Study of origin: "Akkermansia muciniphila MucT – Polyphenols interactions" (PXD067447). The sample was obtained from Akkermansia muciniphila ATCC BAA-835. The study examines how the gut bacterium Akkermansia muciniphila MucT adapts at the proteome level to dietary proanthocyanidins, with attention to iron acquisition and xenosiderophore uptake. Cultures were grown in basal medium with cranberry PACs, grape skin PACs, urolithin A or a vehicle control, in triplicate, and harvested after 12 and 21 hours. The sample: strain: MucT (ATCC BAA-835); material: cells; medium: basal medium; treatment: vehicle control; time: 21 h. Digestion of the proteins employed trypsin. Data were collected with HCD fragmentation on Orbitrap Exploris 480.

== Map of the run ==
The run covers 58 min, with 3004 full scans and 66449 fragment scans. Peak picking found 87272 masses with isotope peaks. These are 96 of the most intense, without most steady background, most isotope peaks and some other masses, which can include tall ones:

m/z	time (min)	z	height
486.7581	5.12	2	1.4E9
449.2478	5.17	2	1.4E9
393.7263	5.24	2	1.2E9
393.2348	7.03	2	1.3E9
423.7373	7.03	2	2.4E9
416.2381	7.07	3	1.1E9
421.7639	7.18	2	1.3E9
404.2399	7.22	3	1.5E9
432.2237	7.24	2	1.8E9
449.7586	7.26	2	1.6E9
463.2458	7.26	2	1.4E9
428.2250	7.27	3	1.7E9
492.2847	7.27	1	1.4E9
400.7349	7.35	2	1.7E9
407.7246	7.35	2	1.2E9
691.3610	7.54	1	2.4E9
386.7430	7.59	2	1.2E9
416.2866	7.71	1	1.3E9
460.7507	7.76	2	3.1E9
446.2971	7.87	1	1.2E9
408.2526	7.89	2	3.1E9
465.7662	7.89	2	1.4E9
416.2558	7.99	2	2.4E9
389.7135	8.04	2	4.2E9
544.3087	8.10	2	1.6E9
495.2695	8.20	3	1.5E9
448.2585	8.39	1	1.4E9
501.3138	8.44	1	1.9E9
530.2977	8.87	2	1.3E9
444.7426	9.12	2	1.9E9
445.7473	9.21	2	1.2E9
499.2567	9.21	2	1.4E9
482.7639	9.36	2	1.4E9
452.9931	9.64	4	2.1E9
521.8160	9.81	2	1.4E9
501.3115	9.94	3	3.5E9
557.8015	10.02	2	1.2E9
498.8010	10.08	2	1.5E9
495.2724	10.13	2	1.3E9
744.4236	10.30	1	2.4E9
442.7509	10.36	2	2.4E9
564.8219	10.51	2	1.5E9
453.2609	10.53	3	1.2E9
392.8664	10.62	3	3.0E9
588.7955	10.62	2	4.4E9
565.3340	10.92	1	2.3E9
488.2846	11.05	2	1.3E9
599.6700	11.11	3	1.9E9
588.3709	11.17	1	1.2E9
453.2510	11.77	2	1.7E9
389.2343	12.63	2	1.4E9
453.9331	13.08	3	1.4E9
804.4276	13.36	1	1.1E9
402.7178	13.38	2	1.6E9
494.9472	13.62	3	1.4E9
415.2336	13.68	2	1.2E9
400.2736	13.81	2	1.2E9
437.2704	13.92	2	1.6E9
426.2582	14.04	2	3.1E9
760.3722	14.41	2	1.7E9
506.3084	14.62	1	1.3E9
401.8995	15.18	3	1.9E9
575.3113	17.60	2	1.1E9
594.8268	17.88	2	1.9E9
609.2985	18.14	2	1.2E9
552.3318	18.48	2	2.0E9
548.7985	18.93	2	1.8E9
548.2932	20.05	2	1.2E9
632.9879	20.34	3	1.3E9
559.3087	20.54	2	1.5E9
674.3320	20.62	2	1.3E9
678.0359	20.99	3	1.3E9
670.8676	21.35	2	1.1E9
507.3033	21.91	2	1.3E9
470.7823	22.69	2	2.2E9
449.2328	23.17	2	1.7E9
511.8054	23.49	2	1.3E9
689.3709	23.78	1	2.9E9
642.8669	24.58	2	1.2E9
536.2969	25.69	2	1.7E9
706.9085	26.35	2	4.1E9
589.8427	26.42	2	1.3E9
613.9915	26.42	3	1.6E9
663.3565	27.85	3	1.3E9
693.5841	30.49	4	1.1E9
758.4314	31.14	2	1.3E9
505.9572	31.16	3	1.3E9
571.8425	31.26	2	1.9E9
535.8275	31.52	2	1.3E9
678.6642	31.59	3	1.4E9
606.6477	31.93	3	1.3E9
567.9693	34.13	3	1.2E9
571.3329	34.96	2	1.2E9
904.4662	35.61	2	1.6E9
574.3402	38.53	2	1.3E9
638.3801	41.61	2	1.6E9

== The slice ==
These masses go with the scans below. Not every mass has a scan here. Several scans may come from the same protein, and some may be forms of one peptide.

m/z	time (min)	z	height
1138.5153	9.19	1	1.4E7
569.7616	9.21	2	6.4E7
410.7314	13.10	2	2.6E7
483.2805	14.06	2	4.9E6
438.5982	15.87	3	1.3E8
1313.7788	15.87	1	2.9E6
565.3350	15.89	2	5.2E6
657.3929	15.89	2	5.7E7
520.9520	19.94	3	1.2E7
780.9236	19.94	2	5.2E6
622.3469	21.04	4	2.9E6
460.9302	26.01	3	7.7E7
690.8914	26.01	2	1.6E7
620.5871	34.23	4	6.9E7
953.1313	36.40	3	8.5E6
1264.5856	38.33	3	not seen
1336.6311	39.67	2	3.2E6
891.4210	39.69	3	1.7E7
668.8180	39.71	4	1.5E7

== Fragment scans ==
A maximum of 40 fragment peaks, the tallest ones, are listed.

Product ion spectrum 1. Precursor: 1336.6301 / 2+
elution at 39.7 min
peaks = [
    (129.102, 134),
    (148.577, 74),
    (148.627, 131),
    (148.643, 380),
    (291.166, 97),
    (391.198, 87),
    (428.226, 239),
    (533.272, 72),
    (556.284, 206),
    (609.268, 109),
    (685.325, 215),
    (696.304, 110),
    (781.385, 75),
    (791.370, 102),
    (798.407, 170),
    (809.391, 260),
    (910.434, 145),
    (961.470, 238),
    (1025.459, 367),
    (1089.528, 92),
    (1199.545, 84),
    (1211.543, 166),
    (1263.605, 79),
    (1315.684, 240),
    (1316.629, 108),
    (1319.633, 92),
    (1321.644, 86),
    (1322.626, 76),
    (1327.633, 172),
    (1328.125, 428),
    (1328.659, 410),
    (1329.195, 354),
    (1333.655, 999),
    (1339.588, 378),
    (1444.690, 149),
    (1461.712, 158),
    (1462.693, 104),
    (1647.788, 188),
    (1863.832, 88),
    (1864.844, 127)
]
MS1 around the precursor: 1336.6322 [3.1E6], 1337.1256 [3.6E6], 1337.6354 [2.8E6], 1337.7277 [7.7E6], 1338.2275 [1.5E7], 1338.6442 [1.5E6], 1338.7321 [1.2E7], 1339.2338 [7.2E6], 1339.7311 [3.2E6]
Likeliest peptide: FKDSMSITDWQPFQYLEQHGSK (confidence 0.99)
What each peak is:
- y1-H2O+, 129.102
- y3+, 291.166
- b3+, 391.198
- y4+, 428.226
- y5+, 556.284
- b5+, 609.268
- y6+, 685.325
- b6+, 696.304
- y7-NH3+, 781.385
- b7-H2O+, 791.370
- y7+, 798.407
- b7+, 809.391
- b8+, 910.434
- y8+, 961.470
- b9+, 1025.459
- y9+, 1089.528
- b10+, 1211.543
- y11-NH3+, 1316.629
- p-H2O++, 1327.633
- p-NH3++, 1328.125
- y11+, 1333.655
- b11+, 1339.588
- y12-NH3+, 1444.690
- y12+, 1461.712
- y13+, 1647.788

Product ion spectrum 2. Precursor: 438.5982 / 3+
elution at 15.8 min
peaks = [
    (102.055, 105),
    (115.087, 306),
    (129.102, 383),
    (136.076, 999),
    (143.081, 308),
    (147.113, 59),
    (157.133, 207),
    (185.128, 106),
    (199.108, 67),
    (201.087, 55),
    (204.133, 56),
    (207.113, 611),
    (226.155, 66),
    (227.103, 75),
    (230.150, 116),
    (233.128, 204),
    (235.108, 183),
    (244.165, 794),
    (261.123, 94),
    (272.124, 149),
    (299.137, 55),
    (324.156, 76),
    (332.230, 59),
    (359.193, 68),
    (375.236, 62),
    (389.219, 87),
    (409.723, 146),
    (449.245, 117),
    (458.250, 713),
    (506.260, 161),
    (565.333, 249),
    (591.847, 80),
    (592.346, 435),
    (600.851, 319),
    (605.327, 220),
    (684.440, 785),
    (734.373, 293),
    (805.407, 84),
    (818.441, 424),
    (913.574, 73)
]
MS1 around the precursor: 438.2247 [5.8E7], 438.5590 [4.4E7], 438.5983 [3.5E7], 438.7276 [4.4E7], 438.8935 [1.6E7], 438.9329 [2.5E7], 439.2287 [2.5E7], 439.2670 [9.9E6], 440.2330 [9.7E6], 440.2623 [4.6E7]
Likeliest peptide: IASETKPLVISR (confidence 0.90)
What each peak is:
- immonium E, 102.055
- a2+, 157.133
- b2+, 185.128
- a3+, 244.165
- y3+, 375.236
- y10++, 565.333
- y11-H2O++, 591.847
- y11++, 600.851
- y6+, 684.440
Looks chimeric with: AAEVFDPK/2 at m/z 438.73, with b2+ 143.081, y1+ 147.113, b3+ 272.124, y3+ 359.193, y4+ 506.260, y5+ 605.327, y6+ 734.373, y7+ 805.407

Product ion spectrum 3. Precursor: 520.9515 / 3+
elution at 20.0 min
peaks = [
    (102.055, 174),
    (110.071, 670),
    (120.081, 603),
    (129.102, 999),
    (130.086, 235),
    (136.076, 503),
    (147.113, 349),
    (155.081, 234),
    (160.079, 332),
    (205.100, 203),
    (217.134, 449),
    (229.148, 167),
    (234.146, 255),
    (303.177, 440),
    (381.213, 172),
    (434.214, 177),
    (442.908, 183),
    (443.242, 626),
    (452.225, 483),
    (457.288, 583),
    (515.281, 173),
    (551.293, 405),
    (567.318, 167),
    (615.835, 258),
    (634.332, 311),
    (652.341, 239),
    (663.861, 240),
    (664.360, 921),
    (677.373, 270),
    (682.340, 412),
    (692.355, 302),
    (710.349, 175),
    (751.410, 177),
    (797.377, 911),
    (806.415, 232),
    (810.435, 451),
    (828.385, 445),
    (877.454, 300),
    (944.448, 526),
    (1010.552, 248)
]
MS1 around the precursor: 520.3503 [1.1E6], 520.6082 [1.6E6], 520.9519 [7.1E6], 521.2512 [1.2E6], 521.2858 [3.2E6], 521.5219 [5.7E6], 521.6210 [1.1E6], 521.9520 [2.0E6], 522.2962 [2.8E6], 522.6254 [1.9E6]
Likeliest peptide: HGGSIVTVKDSVFSK (confidence 0.99)
What each peak is:
- immonium H, 110.071
- immonium F, 120.081
- y1-H2O+, 129.102
- y1-NH3+, 130.086
- y1+, 147.113
- y2+, 234.146
- y3+, 381.213
- b5-H2O+, 434.214
- b5+, 452.225
- b6+, 551.293
- y5+, 567.318
- b7-H2O+, 634.332
- b7+, 652.341
- b13++, 664.360
- y6+, 682.340
- b8+, 751.410
- y7+, 810.435
- y9+, 1010.552
Looks chimeric with: EAQGSLLTNKYAEGYPGKR/4 at m/z 521.27, with y4+ 457.288, y6+ 677.373, y7+ 806.415, y8+ 877.454

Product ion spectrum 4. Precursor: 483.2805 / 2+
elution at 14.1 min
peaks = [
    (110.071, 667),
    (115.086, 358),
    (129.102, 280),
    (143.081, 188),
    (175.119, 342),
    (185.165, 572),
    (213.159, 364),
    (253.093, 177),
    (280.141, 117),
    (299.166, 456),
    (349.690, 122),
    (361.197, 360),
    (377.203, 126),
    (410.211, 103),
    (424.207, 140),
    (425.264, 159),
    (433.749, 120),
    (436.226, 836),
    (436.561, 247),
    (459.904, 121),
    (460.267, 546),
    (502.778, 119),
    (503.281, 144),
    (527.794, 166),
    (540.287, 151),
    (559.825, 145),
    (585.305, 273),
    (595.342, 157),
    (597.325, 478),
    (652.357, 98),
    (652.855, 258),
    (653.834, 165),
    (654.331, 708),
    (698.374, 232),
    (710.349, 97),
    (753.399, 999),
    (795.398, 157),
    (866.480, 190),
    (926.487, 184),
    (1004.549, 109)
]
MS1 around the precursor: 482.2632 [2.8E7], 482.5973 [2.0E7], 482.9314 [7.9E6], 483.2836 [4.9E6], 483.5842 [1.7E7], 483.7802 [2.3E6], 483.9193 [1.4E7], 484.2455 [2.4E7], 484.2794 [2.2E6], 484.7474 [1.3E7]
Likeliest peptide: VLVNDLHR (confidence 0.99)
What each peak is:
- immonium H, 110.071
- y1+, 175.119
- a2+, 185.165
- b2+, 213.159
- y6++, 377.203
- y3+, 425.264
- y7++, 433.749
- y4+, 540.287
- y5+, 654.331
- y6+, 753.399
- y7+, 866.480
Looks chimeric with: AAHDKDLTHVWR/3 at m/z 483.59, with b2+ 143.081, b3+ 280.141, y2+ 361.197, y3+ 460.267, y4+ 597.325, y5+ 698.374, y7+ 926.487

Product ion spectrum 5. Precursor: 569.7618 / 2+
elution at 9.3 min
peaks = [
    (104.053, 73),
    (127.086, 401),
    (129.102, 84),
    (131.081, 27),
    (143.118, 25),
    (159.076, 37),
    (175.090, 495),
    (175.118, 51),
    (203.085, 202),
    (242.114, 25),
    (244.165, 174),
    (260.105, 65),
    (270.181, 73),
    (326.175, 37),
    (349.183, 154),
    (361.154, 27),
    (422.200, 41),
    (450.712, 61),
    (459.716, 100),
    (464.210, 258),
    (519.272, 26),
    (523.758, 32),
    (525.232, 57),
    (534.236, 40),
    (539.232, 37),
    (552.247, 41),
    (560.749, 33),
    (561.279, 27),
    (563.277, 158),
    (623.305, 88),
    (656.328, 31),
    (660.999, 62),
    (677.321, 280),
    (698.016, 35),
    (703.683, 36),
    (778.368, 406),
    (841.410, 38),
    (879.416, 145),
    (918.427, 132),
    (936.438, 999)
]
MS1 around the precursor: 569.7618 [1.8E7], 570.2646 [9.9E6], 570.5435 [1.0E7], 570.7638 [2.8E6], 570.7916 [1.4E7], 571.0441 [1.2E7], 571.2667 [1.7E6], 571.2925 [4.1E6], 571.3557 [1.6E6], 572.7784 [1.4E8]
Likeliest peptide: AMGTTNVDSSR (confidence 0.99)
What each peak is:
- immonium M, 104.053
- internal GT-CO, 131.081
- internal GT, 159.076
- a2+, 175.090
- y1+, 175.118
- b2+, 203.085
- b3+, 260.105
- y3+, 349.183
- b4+, 361.154
- y9-H2O++, 459.716
- y4+, 464.210
- y10-H2O++, 525.232
- y5+, 563.277
- y6+, 677.321
- y7+, 778.368
- y8+, 879.416
- y9-H2O+, 918.427
- y9+, 936.438

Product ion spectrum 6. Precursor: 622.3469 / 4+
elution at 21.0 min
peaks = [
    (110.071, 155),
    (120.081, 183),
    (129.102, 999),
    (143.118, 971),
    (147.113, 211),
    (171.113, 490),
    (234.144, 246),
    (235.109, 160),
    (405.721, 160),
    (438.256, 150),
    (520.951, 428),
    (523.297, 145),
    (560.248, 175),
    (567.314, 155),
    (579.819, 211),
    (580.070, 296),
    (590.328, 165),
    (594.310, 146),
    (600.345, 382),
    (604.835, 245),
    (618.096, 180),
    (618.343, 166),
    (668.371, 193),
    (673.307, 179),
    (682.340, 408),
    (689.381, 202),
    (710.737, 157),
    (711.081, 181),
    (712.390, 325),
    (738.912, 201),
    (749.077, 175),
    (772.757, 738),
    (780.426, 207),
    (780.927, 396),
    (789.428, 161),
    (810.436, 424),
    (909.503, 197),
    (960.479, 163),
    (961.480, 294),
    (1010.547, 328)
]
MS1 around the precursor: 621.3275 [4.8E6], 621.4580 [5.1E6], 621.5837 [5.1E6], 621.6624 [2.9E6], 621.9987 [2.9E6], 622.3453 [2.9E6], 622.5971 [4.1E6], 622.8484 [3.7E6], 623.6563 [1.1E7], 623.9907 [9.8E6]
Compared with scan 3, this peptide measures about 925.53 Da heavier. Recurring here: that scan's y1+, y2+, y5+, y6+, y7+ and y9+.
Likeliest peptide: AVADKLAEKHGGSIVTVKDSVFSK (confidence 0.99)
What each peak is:
- immonium H, 110.071
- immonium F, 120.081
- y1-H2O+, 129.102
- a2+, 143.118
- y1+, 147.113
- b2+, 171.113
- y2+, 234.144
- internal FS, 235.109
- y7++, 405.721
- y15+++, 520.951
- b10-H2O++, 523.297
- y5+, 567.314
- y22++++, 579.819
- y22++++ M+1, 580.070
- y6+, 682.340
- b14++, 689.381
- y20+++, 710.737
- y14++, 712.390
- b15++, 738.912
- y21+++, 749.077
- y22+++, 772.757
- b8-H2O+, 780.426
- y15++, 780.927
- y7+, 810.436
- y8+, 909.503
- y9+, 1010.547

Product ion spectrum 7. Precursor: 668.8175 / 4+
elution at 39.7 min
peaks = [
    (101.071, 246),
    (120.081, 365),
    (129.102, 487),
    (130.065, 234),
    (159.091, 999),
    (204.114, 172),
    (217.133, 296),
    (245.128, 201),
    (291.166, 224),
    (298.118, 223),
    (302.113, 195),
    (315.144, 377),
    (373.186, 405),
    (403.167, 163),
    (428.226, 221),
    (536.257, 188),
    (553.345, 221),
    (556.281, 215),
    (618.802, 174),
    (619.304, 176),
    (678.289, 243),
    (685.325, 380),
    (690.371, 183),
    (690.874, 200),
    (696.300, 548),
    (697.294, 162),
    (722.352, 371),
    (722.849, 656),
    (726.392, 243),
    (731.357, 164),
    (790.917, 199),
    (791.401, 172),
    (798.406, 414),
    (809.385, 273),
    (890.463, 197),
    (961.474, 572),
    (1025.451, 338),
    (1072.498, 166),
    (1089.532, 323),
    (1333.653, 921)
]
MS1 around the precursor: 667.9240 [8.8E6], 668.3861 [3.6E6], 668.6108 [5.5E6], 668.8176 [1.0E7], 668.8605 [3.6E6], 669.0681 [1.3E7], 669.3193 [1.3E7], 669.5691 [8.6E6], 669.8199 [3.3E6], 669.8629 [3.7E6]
The same neutral mass as scan 1, in a different charge state and at about the same time. The peaks in common include scan 1's y3+, y4+, y5+, y6+, y7+, y8+, y9+ and y11+.
Likeliest peptide: FKDSMSITDWQPFQYLEQHGSK (confidence 0.99)
What each peak is:
- immonium Q, 101.071
- immonium F, 120.081
- y1-H2O+, 129.102
- immonium W, 159.091
- internal PF-CO, 217.133
- internal PF, 245.128
- y3+, 291.166
- internal DW, 302.113
- internal WQ, 315.144
- b3-H2O+, 373.186
- y4+, 428.226
- y9-H2O++, 536.257
- y5+, 556.281
- y10++, 618.802
- y10++ M+1, 619.304
- b6-H2O+, 678.289
- y6+, 685.325
- b6+, 696.300
- y12-H2O++, 722.352
- y12-NH3++, 722.849
- y12++, 731.357
- y7+, 798.406
- b7+, 809.385
- y8+, 961.474
- b9+, 1025.451
- y9-NH3+, 1072.498
- y9+, 1089.532
- y11+, 1333.653

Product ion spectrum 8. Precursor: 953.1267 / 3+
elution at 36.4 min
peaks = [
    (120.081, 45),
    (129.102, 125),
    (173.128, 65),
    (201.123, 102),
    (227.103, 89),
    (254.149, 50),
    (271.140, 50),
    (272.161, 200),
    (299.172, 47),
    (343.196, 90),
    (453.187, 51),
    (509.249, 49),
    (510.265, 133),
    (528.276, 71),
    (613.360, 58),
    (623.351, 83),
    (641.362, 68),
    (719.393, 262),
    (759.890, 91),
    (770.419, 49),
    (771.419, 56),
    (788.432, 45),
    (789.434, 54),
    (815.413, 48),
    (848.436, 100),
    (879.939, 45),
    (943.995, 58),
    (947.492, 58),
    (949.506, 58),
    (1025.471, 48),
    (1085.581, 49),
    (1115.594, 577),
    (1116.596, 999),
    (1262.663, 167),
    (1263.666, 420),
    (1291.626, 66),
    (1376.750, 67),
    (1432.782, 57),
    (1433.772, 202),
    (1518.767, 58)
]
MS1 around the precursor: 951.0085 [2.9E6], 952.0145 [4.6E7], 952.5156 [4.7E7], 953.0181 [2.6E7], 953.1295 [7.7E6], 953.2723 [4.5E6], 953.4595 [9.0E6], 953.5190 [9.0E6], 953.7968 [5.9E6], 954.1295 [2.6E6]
Likeliest peptide: FKDSMSITDWQPFQYLEQHGSKGK (confidence 0.60)
What each peak is:
- immonium F, 120.081
- y1-H2O+, 129.102
- y13++, 759.890
- y14-NH3++, 815.413
- b9+, 1025.471
- y22++, 1291.626
- y13+, 1518.767
Looks chimeric with: SLAAQGLFPAVEPLSSTSK/2 at m/z 952.01, with b2+ 201.123, b3+ 272.161, b4+ 343.196, b6+ 528.276, b7+ 641.362, y7+ 719.393, b8+ 788.432, y8+ 848.436, y11+ 1115.594, y12+ 1262.663

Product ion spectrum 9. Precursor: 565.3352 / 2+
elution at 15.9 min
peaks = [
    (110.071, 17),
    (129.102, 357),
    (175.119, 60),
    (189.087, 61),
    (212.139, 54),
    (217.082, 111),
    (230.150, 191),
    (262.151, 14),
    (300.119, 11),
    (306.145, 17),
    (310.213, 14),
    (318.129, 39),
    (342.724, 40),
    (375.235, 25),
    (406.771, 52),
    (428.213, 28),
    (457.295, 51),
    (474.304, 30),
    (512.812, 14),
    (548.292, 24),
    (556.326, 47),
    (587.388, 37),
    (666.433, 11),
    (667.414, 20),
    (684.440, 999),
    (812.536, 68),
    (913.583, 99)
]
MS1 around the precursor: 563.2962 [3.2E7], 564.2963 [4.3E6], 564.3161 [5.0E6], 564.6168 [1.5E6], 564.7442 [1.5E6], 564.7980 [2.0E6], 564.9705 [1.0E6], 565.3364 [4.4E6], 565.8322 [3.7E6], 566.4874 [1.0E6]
Likeliest peptide: SETKPLVISR (confidence 0.99)
What each peak is:
- y1+, 175.119
- a2+, 189.087
- internal TK-H2O, 212.139
- b2+, 217.082
- internal TK, 230.150
- y2+, 262.151
- b3-H2O+, 300.119
- internal PLV, 310.213
- b3+, 318.129
- y6++, 342.724
- y3+, 375.235
- y7++, 406.771
- b4-H2O+, 428.213
- y8++, 457.295
- y4+, 474.304
- y9-H2O++, 512.812
- p-H2O++, 556.326
- y5+, 587.388
- y6-H2O+, 666.433
- y6-NH3+, 667.414
- y6+, 684.440
- y7+, 812.536
- y8+, 913.583

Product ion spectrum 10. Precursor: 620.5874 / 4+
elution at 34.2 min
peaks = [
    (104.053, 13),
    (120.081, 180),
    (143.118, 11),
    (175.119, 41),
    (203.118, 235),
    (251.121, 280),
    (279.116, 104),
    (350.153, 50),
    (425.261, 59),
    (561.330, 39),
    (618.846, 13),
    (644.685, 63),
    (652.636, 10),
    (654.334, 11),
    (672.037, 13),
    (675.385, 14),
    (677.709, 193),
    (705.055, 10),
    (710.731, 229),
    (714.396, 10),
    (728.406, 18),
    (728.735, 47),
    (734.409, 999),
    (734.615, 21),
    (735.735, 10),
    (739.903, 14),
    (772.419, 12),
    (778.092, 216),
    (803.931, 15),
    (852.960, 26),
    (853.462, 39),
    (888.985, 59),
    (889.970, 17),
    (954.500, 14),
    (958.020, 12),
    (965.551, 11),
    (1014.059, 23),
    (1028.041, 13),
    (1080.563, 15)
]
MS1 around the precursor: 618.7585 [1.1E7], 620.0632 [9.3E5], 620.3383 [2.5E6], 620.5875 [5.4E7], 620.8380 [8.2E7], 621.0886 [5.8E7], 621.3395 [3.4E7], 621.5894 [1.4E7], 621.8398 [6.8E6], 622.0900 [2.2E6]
Relative to scan 4, this peptide measures about 1513.77 Da heavier. Shared peaks include that scan's y1+, y3+ and y5+.
Likeliest peptide: FMAVVARPEEIDRVLVNDLHR (confidence 0.99)
What each peak is:
- immonium M, 104.053
- immonium F, 120.081
- y1+, 175.119
- a2+, 251.121
- b2+, 279.116
- b3+, 350.153
- y3+, 425.261
- y9++, 561.330
- y10++, 618.846
- y16+++, 644.685
- y5+, 654.334
- y11++, 675.385
- y17+++, 677.709
- y18+++, 710.731
- y19+++, 734.409
- y12++, 739.903
- y20+++, 778.092
- y14++, 852.960
- y14++ M+1, 853.462
- y8+, 965.551
- b18++, 1028.041

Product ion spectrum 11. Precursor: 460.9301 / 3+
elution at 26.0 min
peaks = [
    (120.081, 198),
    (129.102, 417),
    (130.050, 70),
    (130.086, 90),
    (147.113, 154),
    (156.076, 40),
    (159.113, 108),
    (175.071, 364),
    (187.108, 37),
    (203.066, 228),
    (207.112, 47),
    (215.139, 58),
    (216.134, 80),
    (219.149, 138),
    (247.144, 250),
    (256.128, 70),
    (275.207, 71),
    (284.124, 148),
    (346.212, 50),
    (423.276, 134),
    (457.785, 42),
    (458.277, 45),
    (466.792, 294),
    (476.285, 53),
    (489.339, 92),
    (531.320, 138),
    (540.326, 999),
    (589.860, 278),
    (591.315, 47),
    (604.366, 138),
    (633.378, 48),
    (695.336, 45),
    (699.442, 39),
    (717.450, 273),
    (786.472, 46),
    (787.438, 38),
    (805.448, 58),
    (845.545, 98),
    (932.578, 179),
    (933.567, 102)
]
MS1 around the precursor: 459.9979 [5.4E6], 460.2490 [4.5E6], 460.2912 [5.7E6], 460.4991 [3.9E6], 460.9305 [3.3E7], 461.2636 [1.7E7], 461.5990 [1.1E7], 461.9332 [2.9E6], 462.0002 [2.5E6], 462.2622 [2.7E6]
Likeliest peptide: DSVFSKLDTLKK (confidence 0.99)
What each peak is:
- immonium F, 120.081
- y1-H2O+, 129.102
- y1-NH3+, 130.086
- y1+, 147.113
- internal SV-CO, 159.113
- a2+, 175.071
- internal SV, 187.108
- b2+, 203.066
- internal TL, 215.139
- internal SK, 216.134
- internal VF-CO, 219.149
- internal VF, 247.144
- y2+, 275.207
- b3-H2O+, 284.124
- y7++, 423.276
- y8-H2O++, 457.785
- y8-NH3++, 458.277
- y8++, 466.792
- internal FSKL, 476.285
- y4+, 489.339
- y9-H2O++, 531.320
- y9++, 540.326
- y10++, 589.860
- y5+, 604.366
- y11++, 633.378
- y6-H2O+, 699.442
- y6+, 717.450
- y7+, 845.545
- y8+, 932.578

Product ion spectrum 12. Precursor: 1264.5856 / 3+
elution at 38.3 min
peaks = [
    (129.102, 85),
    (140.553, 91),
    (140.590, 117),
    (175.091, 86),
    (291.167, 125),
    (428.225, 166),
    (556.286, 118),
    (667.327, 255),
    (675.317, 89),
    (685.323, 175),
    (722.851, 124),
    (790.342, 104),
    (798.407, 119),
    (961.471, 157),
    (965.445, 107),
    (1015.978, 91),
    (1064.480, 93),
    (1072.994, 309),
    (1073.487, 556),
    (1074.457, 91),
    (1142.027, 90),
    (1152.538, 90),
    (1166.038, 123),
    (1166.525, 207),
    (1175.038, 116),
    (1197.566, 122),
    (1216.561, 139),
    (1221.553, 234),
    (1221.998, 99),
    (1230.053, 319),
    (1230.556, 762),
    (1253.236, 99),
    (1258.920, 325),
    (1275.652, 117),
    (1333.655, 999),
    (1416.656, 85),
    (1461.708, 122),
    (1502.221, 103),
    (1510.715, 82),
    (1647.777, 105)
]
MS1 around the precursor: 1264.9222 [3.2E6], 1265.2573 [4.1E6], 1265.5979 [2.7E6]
Relative to scan 1, the neutral mass is about 1119.49 Da heavier. Shared peaks include that scan's y4+, y5+, y6+, y7+, y8+, y11+, y12+ and y13+. Shifted by that mass: that scan's b3+ to 1510.715 (b14+ here).
Likeliest peptide: AMGTTNVDSSRFKDSMSITDWQPFQYLEQHGSK (confidence 0.90)
What each peak is:
- y1-H2O+, 129.102
- a2+, 175.091
- y3+, 291.167
- y4+, 428.225
- y5+, 556.286
- y11++, 667.327
- b7+, 675.317
- y6+, 685.323
- y12-NH3++, 722.851
- b8+, 790.342
- y7+, 798.407
- y8+, 961.471
- b20-NH3++, 1064.480
- b20++, 1072.994
- b20++ M+1, 1073.487
- b21++, 1166.038
- b22-NH3++, 1221.553
- b22++, 1230.053
- b22++ M+1, 1230.556
- p-NH3+++, 1258.920
- y11+, 1333.655
- y12+, 1461.708
- b14+, 1510.715
- y13+, 1647.777

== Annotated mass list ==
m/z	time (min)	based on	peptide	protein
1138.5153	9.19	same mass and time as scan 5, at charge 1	AMGTTNVDSSR	Peptidase M16 domain protein (B2UPD6)
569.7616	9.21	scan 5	AMGTTNVDSSR	Peptidase M16 domain protein (B2UPD6)
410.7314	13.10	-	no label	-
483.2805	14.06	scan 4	VLVNDLHR	Peptidase M16 domain protein (B2UPD6)
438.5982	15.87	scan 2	IASETKPLVISR	Peptidase M16 domain protein (B2UPD6)
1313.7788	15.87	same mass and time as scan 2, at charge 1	IASETKPLVISR	Peptidase M16 domain protein (B2UPD6)
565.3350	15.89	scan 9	SETKPLVISR	Peptidase M16 domain protein (B2UPD6)
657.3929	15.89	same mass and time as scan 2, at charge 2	IASETKPLVISR	Peptidase M16 domain protein (B2UPD6)
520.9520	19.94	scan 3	HGGSIVTVKDSVFSK	Peptidase M16 domain protein (B2UPD6)
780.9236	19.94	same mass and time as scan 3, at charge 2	HGGSIVTVKDSVFSK	Peptidase M16 domain protein (B2UPD6)
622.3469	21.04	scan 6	AVADKLAEKHGGSIVTVKDSVFSK	Peptidase M16 domain protein (B2UPD6)
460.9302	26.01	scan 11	DSVFSKLDTLKK	Peptidase M16 domain protein (B2UPD6)
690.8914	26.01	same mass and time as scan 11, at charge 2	DSVFSKLDTLKK	Peptidase M16 domain protein (B2UPD6)
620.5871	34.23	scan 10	FMAVVARPEEIDRVLVNDLHR	Peptidase M16 domain protein (B2UPD6)
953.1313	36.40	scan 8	FKDSMSITDWQPFQYLEQHGSKGK (uncertain)	Peptidase M16 domain protein (B2UPD6), if the peptide is right
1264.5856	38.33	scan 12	AMGTTNVDSSRFKDSMSITDWQPFQYLEQHGSK	Peptidase M16 domain protein (B2UPD6)
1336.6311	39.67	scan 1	FKDSMSITDWQPFQYLEQHGSK	Peptidase M16 domain protein (B2UPD6)
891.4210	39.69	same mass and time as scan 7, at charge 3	FKDSMSITDWQPFQYLEQHGSK	Peptidase M16 domain protein (B2UPD6)
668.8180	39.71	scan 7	FKDSMSITDWQPFQYLEQHGSK	Peptidase M16 domain protein (B2UPD6)

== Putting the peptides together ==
- Scans 1, 2, 3, 4, 5, 6, 7, 9, 10, 11 and 12: 10 peptides of Peptidase M16 domain protein (Amuc_0576, B2UPD6). These scans cover residues 973-1002, 1007-1027 and 1056-1100 of its 1442 residues. Scan 8 may belong here too.